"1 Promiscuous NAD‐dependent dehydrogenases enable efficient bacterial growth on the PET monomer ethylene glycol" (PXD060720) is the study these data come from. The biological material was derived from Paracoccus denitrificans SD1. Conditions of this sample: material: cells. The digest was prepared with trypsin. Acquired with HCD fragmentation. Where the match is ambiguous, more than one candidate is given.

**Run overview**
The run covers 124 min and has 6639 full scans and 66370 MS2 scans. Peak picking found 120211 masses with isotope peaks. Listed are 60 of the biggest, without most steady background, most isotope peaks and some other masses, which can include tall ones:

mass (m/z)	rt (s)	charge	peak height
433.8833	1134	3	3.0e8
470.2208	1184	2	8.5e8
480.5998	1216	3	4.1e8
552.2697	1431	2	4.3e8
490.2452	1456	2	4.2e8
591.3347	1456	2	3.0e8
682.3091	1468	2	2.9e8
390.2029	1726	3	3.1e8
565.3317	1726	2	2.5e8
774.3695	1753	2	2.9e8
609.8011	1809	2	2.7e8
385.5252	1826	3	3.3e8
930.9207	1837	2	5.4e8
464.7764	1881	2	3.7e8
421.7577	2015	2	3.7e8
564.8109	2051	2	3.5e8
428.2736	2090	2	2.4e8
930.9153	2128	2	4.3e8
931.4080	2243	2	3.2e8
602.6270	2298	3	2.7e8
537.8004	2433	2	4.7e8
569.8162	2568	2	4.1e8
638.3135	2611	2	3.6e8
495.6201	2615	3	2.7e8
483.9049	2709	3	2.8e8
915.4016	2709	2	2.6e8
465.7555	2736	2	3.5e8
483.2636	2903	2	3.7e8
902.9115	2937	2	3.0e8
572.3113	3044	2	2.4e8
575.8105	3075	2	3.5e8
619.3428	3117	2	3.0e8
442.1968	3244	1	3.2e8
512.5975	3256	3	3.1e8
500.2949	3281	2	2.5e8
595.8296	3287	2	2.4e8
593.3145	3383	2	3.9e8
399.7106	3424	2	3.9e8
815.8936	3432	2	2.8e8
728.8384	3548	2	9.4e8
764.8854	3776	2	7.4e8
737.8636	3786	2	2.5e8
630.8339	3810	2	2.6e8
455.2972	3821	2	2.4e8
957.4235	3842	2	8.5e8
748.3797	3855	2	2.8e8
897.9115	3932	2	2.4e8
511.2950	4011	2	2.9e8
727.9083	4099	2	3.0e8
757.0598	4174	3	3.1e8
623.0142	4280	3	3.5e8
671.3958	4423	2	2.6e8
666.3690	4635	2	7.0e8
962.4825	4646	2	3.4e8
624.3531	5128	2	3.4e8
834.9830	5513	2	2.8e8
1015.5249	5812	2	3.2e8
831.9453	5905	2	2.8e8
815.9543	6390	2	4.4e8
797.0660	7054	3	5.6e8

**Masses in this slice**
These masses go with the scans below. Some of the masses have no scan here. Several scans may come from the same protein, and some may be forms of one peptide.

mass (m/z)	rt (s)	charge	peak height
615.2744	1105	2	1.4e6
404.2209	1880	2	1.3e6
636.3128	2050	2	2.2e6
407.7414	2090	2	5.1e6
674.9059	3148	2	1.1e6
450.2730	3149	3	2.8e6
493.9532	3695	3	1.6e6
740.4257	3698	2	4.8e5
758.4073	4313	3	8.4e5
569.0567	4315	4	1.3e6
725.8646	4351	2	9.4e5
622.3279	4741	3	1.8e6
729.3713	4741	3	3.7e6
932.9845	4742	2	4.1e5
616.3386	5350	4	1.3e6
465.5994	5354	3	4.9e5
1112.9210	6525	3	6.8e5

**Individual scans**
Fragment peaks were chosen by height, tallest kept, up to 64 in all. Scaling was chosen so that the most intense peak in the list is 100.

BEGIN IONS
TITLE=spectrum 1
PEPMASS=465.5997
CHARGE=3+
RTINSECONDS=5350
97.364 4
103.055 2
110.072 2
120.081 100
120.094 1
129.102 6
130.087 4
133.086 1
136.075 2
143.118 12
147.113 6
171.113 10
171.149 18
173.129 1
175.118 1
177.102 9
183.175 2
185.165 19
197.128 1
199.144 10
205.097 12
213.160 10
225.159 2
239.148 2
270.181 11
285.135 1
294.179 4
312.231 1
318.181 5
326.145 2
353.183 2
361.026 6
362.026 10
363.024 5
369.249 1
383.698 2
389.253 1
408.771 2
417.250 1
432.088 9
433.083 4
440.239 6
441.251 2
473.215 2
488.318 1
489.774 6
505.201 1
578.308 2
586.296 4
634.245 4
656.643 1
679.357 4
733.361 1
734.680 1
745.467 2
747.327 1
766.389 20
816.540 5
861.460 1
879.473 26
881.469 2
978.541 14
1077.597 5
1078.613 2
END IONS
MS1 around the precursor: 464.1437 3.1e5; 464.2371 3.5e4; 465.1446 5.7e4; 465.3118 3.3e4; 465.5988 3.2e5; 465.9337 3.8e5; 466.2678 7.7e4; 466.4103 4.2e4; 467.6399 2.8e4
Peak annotations: 147.113 y1, 294.179 y2, 441.251 y3, 578.308 y4, 679.357 y5, 766.389 y6, 383.698 y6 2+, 879.473 y7, 440.239 y7 2+, 978.541 y8, 489.774 y8 2+, 205.097 b2, 318.181 b3, 417.250 b4, 129.102 y1-H2O, 130.087 y1-NH3, 861.460 y7-H2O, 177.102 a2, 389.253 a4, 143.118 internal GI-CO, 171.113 internal GI, 171.149 internal VV-CO, 185.165 internal IV-CO, 199.144 internal VV, 213.160 internal IV, 270.181 internal GIV, 285.135 internal HF, 312.231 internal IVV, 326.145 internal STH, 369.249 internal GIVV, 473.215 internal STHF, 110.072 immonium H, 120.081 immonium F
Peptide call: FGIVVLSTHFFK
Certainty: confident
Other contenders: none close

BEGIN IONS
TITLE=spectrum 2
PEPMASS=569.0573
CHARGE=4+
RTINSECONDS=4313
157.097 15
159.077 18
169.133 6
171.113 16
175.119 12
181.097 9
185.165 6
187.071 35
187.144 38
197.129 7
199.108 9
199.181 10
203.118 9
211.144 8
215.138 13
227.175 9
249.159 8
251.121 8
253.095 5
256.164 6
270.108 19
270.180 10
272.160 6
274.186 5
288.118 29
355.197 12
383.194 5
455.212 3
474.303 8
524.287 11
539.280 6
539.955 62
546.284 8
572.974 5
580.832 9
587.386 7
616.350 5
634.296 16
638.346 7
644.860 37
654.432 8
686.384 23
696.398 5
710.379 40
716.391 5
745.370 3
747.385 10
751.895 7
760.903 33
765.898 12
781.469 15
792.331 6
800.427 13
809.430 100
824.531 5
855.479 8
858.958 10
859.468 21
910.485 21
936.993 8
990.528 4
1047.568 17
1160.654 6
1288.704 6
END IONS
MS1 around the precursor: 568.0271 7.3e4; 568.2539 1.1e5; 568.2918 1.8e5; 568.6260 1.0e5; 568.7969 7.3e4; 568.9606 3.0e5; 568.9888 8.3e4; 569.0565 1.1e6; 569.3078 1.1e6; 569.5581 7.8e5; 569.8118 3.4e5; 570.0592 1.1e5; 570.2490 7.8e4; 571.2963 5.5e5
Peak annotations: 175.119 y1, 274.186 y2, 474.303 y4, 587.386 y5, 781.469 y7, 1047.568 y9, 524.287 y9 2+, 1160.654 y10, 580.832 y10 2+, 616.350 y11 2+, 1288.704 y12, 644.860 y12 2+, 710.379 y13 2+, 760.903 y14 2+, 809.430 y15 2+, 539.955 y15 3+, 858.958 y16 2+, 572.974 y16 3+, 187.071 b2, 288.118 b3, 751.895 y14-H2O 2+, 800.427 y15-H2O 2+, 270.108 b3-H2O, 383.194 b4-H2O, 539.280 b6-H2O, 638.346 b7-H2O, 159.077 a2, 157.097 internal GV, 169.133 internal VP-CO, 171.113 internal IG, 181.097 internal PT-H2O, 187.144 internal TI-CO, 197.129 internal VP, 199.108 internal PT, 215.138 internal TI, 256.164 internal GVV, 270.180 internal IGV, 272.160 internal TIG
Peptide call: GETIGVVPTMGALHEGHLSLVR
Certainty: confident
Other contenders: none close

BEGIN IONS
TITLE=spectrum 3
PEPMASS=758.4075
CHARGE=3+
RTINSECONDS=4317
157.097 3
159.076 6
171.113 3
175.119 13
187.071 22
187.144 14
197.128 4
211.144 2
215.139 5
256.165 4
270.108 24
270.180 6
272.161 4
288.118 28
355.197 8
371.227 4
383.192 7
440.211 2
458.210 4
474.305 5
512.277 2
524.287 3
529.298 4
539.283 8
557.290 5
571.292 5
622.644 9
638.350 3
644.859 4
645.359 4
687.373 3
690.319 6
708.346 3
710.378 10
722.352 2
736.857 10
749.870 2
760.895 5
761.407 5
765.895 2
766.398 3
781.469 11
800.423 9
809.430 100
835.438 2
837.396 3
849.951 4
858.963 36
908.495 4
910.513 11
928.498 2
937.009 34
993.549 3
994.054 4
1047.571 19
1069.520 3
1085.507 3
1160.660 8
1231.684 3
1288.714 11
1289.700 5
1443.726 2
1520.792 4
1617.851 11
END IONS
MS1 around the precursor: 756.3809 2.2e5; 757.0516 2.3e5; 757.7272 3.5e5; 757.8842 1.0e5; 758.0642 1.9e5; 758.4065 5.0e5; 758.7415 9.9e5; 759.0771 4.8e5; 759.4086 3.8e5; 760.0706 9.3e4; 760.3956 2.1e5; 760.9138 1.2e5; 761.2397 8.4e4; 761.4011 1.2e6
The same neutral mass as scan 2, in a different charge state and at about the same time. Shared peaks include scan 2's y9 2+, y10, y12, y12 2+, y13 2+, y14 2+, y15 2+ and y16 2+.
Peak annotations: 175.119 y1, 474.305 y4, 781.469 y7, 910.513 y8, 1047.571 y9, 524.287 y9 2+, 1160.660 y10, 1231.684 y11, 1288.714 y12, 644.859 y12 2+, 710.378 y13 2+, 1520.792 y14, 760.895 y14 2+, 1617.851 y15, 809.430 y15 2+, 858.963 y16 2+, 908.495 y17 2+, 937.009 y18 2+, 993.549 y19 2+, 187.071 b2, 288.118 b3, 557.290 b6, 800.423 y15-H2O 2+, 849.951 y16-H2O 2+, 928.498 y18-NH3 2+, 270.108 b3-H2O, 383.192 b4-H2O, 440.211 b5-H2O, 539.283 b6-H2O, 638.350 b7-H2O, 159.076 a2, 529.298 a6, 157.097 internal GV, 171.113 internal IG, 187.144 internal TI-CO, 197.128 internal VP, 215.139 internal TI, 256.165 internal GVV, 270.180 internal IGV, 272.161 internal TIG, 371.227 internal TIGV, 458.210 internal PTMGA, 571.292 internal PTMGAL, 645.359 y12 2+ iso1, 994.054 y19 2+ iso1
Peptide call: GETIGVVPTMGALHEGHLSLVR
Certainty: confident
Other contenders: none close

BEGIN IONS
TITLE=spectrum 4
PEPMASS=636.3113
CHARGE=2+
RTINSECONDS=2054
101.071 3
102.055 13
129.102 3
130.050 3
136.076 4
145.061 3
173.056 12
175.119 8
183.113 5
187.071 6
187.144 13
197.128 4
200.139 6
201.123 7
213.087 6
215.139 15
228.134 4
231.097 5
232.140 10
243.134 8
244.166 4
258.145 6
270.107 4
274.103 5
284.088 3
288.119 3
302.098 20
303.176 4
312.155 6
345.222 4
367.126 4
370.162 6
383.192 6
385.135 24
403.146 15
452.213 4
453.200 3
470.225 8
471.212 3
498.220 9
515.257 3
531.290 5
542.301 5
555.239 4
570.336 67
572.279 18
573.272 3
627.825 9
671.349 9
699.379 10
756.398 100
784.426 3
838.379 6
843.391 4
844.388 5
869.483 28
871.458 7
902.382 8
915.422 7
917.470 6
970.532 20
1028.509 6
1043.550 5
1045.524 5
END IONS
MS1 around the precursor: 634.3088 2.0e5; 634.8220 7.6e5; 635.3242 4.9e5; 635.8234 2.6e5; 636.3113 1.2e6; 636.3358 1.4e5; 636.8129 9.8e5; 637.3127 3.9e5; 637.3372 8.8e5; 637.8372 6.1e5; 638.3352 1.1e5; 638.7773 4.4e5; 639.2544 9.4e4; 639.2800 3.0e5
Peak annotations: 175.119 y1, 232.140 y2, 345.222 y3, 570.336 y5, 699.379 y6, 756.398 y7, 869.483 y8, 970.532 y9, 173.056 b2, 302.098 b3, 403.146 b4, 284.088 b3-H2O, 385.135 b4-H2O, 498.220 b5-H2O, 555.239 b6-H2O, 145.061 a2, 274.103 a3, 187.071 internal GE, 187.144 internal TL-CO, 197.128 internal TL-H2O, 213.087 internal ET-H2O, 215.139 internal TL, 231.097 internal ET, 270.107 internal GET-H2O, 288.119 internal GET, 101.071 immonium Q, 102.055 immonium E
Peptide call: DGETLGEPQLGR
Certainty: fairly confident
Other contenders: none close

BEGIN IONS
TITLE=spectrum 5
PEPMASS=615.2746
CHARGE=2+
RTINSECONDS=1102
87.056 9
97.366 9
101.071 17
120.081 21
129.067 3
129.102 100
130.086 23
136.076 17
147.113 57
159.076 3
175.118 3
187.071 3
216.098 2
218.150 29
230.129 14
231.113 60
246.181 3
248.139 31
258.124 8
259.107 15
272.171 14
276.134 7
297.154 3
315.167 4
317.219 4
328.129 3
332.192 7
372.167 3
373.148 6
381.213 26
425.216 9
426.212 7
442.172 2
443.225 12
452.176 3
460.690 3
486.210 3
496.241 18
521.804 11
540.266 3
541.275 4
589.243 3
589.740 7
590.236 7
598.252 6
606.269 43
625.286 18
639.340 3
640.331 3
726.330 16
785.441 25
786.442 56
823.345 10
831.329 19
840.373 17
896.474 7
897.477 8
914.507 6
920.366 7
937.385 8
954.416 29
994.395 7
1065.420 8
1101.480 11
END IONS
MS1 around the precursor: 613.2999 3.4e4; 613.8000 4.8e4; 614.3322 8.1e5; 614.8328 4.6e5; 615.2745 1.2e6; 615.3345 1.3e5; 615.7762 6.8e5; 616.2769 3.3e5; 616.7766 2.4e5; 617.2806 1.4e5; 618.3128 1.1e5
Peak annotations: 147.113 y1, 218.150 y2, 381.213 y3, 496.241 y4, 625.286 y5, 726.330 y6, 840.373 y7, 954.416 y8, 1101.480 y9, 276.134 b2, 129.102 y1-H2O, 130.086 y1-NH3, 823.345 y7-NH3, 937.385 y8-NH3, 258.124 b2-H2O, 259.107 b2-NH3, 372.167 b3-H2O, 373.148 b3-NH3, 486.210 b4-H2O, 831.329 b7-H2O, 994.395 b8-H2O, 1065.420 b9-H2O, 101.071 a1, 248.139 a2, 606.269 precursor-H2O 2+, 216.098 internal NT, 87.056 immonium N, 120.081 immonium F, 136.076 immonium Y
Peptide call: QFNNTEDYAK
Certainty: confident
Other contenders: none close
Apparently also in the isolation window: GEKQPEELAVK (2+), giving 187.071 b2, 246.181 y2, 315.167 b3, 317.219 y3, 443.225 b4, 785.441 y7

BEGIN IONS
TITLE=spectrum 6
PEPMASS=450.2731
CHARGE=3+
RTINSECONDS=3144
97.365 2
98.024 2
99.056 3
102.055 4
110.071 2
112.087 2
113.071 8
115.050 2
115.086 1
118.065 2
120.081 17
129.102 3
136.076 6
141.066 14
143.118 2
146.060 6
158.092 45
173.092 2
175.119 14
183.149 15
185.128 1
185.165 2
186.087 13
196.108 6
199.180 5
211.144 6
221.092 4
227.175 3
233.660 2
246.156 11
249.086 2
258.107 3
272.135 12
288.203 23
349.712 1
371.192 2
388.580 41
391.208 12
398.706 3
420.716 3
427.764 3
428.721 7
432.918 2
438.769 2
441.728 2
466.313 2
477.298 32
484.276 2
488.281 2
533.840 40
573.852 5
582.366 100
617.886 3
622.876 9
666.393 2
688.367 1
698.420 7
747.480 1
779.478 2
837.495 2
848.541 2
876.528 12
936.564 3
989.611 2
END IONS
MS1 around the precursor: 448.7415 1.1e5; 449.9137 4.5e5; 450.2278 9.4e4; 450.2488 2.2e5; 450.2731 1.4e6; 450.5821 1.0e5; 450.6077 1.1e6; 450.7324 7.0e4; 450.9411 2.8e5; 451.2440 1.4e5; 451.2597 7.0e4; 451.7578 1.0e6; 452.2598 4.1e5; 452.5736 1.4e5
Peak annotations: 175.119 y1, 288.203 y2, 488.281 y4, 698.420 y6, 349.712 y6 2+, 427.764 y7 2+, 477.298 y8 2+, 533.840 y9 2+, 582.366 y10 2+, 388.580 y10 3+, 617.886 y11 2+, 186.087 b2, 837.495 y7-NH3, 936.564 y8-NH3, 573.852 y10-NH3 2+, 158.092 a2, 183.149 internal PI-CO, 185.128 internal LA, 211.144 internal PI, 466.313 internal PIVR, 102.055 immonium E, 112.087 immonium R-NH3
Peptide call: NAPIVRPLAELR
Certainty: confident
Other contenders: none close

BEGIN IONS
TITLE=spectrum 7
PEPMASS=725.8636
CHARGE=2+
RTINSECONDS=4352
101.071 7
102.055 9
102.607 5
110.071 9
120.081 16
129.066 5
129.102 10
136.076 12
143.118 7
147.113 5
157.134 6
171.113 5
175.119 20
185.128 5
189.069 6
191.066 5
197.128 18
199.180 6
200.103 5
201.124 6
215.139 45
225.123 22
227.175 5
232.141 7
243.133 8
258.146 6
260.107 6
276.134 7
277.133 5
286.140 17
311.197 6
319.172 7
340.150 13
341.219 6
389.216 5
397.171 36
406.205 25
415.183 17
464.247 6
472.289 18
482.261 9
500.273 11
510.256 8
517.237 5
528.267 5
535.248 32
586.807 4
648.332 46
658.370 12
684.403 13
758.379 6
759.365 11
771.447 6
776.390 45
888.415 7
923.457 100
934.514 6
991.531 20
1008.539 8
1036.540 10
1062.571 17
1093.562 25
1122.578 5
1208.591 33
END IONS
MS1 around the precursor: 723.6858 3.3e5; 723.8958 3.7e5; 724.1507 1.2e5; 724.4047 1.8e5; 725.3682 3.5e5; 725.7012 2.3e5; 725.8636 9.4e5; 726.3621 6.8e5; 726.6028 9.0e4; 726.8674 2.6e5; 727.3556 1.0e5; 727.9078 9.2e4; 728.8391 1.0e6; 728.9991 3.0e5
Peak annotations: 175.119 y1, 232.141 y2, 319.172 y3, 406.205 y4, 535.248 y5, 648.332 y6, 776.390 y7, 923.457 y8, 1036.540 y9, 1093.562 y10, 1208.591 y11, 243.133 b2, 415.183 b4, 528.267 b5, 517.237 y5-H2O, 758.379 y7-H2O, 759.365 y7-NH3, 225.123 b2-H2O, 340.150 b3-H2O, 397.171 b4-H2O, 510.256 b5-H2O, 102.055 a1, 215.139 a2, 500.273 a5, 143.118 internal GL-CO, 171.113 internal GL, 276.134 internal FQ, 286.140 internal LDG, 389.216 internal LFQ, 101.071 immonium Q, 120.081 immonium F
Peptide call: ELDGLFQLESSGR
Certainty: confident
Other contenders: none close
Apparently also in the isolation window: MGAQAGYLWPISR (2+), giving 189.069 b2, 260.107 b3, 472.289 y4, 658.370 y5, 771.447 y6, 934.514 y7, 991.531 y8, 1062.571 y9

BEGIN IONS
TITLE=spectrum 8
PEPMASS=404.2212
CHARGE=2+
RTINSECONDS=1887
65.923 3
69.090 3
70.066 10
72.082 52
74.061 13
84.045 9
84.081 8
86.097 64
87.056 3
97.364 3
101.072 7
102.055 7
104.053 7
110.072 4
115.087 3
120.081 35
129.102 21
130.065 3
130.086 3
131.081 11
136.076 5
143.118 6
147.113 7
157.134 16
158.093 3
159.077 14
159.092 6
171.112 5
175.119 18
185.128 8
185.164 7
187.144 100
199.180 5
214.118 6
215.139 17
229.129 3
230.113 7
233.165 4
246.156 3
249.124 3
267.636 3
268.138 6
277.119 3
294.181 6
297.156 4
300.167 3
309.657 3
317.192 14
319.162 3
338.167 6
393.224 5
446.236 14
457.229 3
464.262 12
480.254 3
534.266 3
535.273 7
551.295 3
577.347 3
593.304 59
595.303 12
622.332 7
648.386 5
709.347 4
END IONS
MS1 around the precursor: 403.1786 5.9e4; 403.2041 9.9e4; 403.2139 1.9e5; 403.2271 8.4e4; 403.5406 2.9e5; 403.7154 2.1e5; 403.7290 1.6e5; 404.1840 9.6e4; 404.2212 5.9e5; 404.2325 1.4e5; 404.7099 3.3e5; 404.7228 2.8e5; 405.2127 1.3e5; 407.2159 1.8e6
Peak annotations: 175.119 y1, 246.156 y2, 317.192 y3, 446.236 y4, 593.304 y5, 297.156 y5 2+, 215.139 b2, 158.093 y1-NH3, 229.129 y2-NH3, 300.167 y3-NH3, 74.061 a1, 187.144 a2, 249.124 internal FE-CO, 277.119 internal FE, 84.045 immonium E-H2O, 86.097 immonium L/I, 102.055 immonium E, 120.081 immonium F
Peptide call: TLFEAAR
Certainty: confident
Other contenders: none close
Apparently also in the isolation window: VNMAFAR (2+), giving 214.118 b2, 393.224 y3, 464.262 y4, 595.303 y5, 709.347 y6

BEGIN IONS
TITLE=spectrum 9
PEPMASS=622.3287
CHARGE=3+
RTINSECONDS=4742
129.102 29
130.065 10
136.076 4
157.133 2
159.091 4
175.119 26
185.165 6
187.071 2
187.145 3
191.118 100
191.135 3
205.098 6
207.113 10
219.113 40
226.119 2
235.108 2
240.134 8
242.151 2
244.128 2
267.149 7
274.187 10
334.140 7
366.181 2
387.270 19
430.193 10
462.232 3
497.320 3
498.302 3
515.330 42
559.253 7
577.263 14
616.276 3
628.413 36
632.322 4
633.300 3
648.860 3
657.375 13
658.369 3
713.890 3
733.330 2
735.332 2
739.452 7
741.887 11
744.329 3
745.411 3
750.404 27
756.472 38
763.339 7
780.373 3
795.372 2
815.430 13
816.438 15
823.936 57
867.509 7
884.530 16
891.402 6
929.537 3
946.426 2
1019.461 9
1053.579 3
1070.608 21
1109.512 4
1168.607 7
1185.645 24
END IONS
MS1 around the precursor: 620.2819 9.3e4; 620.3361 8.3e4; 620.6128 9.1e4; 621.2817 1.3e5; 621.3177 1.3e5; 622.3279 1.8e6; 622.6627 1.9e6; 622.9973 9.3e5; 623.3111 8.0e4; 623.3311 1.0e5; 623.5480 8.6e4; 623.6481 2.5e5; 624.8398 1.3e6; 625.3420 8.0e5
Peak annotations: 175.119 y1, 274.187 y2, 387.270 y3, 515.330 y4, 628.413 y5, 756.472 y6, 884.530 y7, 1070.608 y8, 1185.645 y9, 657.375 y10 2+, 750.404 y12 2+, 823.936 y13 2+, 219.113 b2, 366.181 b3, 795.372 b7, 1109.512 b9, 497.320 y4-H2O, 498.302 y4-NH3, 739.452 y6-NH3, 867.509 y7-NH3, 1053.579 y8-NH3, 1168.607 y9-NH3, 648.860 y10-NH3 2+, 741.887 y12-NH3 2+, 815.430 y13-NH3 2+, 191.118 a2, 187.071 internal GE, 205.098 internal FG, 242.151 internal QL, 244.128 internal KD, 334.140 internal FGE, 430.193 internal GEKD, 462.232 internal FGEK, 559.253 internal EKDW, 159.091 immonium W
Peptide call: AFFGEKDWQQLQLVR
Certainty: confident
Other contenders: none close

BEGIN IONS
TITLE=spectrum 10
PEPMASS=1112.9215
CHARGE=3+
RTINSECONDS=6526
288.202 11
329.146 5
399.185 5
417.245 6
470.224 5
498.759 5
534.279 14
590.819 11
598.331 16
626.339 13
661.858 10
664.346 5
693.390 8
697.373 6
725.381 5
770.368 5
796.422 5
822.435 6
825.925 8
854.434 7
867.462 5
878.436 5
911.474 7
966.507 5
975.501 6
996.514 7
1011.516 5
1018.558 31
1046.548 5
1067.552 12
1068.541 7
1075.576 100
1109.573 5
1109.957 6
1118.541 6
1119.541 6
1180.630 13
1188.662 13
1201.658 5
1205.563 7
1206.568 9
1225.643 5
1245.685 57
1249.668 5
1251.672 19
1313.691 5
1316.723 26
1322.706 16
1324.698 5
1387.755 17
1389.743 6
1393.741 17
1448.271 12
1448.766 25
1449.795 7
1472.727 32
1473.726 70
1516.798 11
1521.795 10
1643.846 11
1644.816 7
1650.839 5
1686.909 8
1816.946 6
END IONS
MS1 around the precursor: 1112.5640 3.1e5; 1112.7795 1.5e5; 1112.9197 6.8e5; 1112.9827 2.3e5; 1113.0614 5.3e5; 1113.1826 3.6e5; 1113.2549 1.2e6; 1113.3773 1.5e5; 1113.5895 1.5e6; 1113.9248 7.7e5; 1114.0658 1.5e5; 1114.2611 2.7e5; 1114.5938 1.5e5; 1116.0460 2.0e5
Peak annotations: 288.202 y2, 417.245 y3, 693.390 y5, 822.435 y6, 1018.558 y8, 1075.576 y9, 1188.662 y10, 1245.685 y11, 1316.723 y12, 1387.755 y13, 1516.798 y14, 1686.909 y16, 598.331 b6, 796.422 b8, 867.462 b9, 996.514 b10, 498.759 b10 2+, 1067.552 b11, 534.279 b11 2+, 1180.630 b12, 590.819 b12 2+, 1251.672 b13, 626.339 b13 2+, 1322.706 b14, 661.858 b14 2+, 1393.741 b15, 697.373 b15 2+, 1521.795 b16, 1650.839 b17, 825.925 b17 2+, 854.434 b18 2+, 975.501 b20 2+, 1046.548 b22 2+, 966.507 b20-H2O 2+, 1313.691 b28-H2O 2+, 329.146 internal AQE, 399.185 internal PTAE, 470.224 internal PTAEA
Peptide call: RIEAGAPTAEALAAAQEGLEAAGIGPVEYLELR
Certainty: confident
Other contenders: none close

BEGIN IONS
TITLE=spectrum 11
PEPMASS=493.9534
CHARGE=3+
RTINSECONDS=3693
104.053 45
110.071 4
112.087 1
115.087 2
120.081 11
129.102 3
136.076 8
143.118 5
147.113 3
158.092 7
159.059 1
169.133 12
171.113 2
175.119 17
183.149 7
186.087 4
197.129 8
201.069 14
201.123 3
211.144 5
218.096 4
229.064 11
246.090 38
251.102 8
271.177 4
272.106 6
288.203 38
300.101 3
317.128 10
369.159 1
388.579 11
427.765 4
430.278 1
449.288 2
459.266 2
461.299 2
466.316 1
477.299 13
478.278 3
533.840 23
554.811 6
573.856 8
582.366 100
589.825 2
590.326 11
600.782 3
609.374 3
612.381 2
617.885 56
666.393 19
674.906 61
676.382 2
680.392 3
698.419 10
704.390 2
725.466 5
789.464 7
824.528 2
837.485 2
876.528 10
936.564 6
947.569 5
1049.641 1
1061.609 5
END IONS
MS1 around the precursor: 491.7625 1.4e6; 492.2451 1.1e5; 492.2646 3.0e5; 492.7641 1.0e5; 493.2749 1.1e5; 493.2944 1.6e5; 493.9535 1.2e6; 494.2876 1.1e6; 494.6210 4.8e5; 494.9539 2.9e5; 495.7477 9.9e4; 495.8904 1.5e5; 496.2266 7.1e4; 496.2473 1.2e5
Relative to scan 6, this peptide measures about 131.04 Da heavier. The peaks in common include scan 6's y2, y6, y7 2+, y8 2+, y9 2+, y10 2+, y10 3+ and y11 2+. Moved by the same mass: scan 6's b2 to 317.128 (b3 here).
Peak annotations: 175.119 y1, 288.203 y2, 698.419 y6, 427.765 y7 2+, 477.299 y8 2+, 533.840 y9 2+, 582.366 y10 2+, 388.579 y10 3+, 617.885 y11 2+, 674.906 y12 2+, 246.090 b2, 317.128 b3, 158.092 y1-NH3, 271.177 y2-NH3, 936.564 y8-NH3, 1049.641 y9-NH3, 573.856 y10-NH3 2+, 609.374 y11-NH3 2+, 666.393 y12-NH3 2+, 229.064 b2-NH3, 300.101 b3-NH3, 218.096 a2, 183.149 internal PI-CO, 186.087 internal NA, 211.144 internal PI, 466.316 internal PIVR, 104.053 immonium M, 112.087 immonium R-NH3
Peptide call: MNAPIVRPLAELR
Certainty: confident
Other contenders: none close

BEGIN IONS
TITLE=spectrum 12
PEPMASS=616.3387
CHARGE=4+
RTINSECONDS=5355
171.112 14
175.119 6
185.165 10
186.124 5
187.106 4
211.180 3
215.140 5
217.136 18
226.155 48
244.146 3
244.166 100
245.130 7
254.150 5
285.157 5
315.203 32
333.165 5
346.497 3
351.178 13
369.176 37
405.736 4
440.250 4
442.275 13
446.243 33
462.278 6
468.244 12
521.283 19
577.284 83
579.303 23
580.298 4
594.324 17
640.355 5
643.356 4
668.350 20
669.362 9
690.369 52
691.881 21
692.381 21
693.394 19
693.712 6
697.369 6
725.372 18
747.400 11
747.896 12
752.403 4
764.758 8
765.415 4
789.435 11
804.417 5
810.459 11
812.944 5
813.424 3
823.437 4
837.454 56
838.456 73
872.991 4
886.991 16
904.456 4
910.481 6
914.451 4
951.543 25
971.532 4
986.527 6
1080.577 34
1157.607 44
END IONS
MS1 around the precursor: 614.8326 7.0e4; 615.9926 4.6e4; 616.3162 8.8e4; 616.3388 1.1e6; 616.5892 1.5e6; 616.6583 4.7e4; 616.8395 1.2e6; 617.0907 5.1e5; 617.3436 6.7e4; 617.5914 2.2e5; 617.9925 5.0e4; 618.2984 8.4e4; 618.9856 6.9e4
Peak annotations: -
Peptide call: unknown

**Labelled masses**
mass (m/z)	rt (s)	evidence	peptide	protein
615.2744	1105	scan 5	QFNNTEDYAK	panC
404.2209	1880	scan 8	TLFEAAR	panC
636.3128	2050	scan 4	DGETLGEPQLGR	panC
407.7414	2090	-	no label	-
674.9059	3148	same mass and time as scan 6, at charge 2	NAPIVRPLAELR	panC
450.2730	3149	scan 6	NAPIVRPLAELR	panC
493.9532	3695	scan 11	MNAPIVRPLAELR	panC
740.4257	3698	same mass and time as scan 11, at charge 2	MNAPIVRPLAELR	panC
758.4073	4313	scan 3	GETIGVVPTMGALHEGHLSLVR	panC
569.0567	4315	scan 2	GETIGVVPTMGALHEGHLSLVR	panC
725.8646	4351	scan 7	ELDGLFQLESSGR	Pden_0113
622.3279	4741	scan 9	AFFGEKDWQQLQLVR	panC
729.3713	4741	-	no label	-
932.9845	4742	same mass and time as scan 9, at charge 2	AFFGEKDWQQLQLVR	panC
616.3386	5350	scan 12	no label	-
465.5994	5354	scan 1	FGIVVLSTHFFK	Pden_0113
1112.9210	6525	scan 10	RIEAGAPTAEALAAAQEGLEAAGIGPVEYLELR	panC

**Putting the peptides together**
- Scans 1 and 7: 2 peptides of NAD(+) hydrolase PdTIR (Pden_0113, A1AY86). These scans cover residues 221-232 and 239-251 of its 299 residues.
- Scans 2, 3, 4, 5, 6, 8, 9, 10 and 11: 8 peptides of Pantothenate synthetase (panC, A1B2L1). These scans cover residues 1-13, 23-44, 63-72, 146-160 and 207-258 of its 282 residues.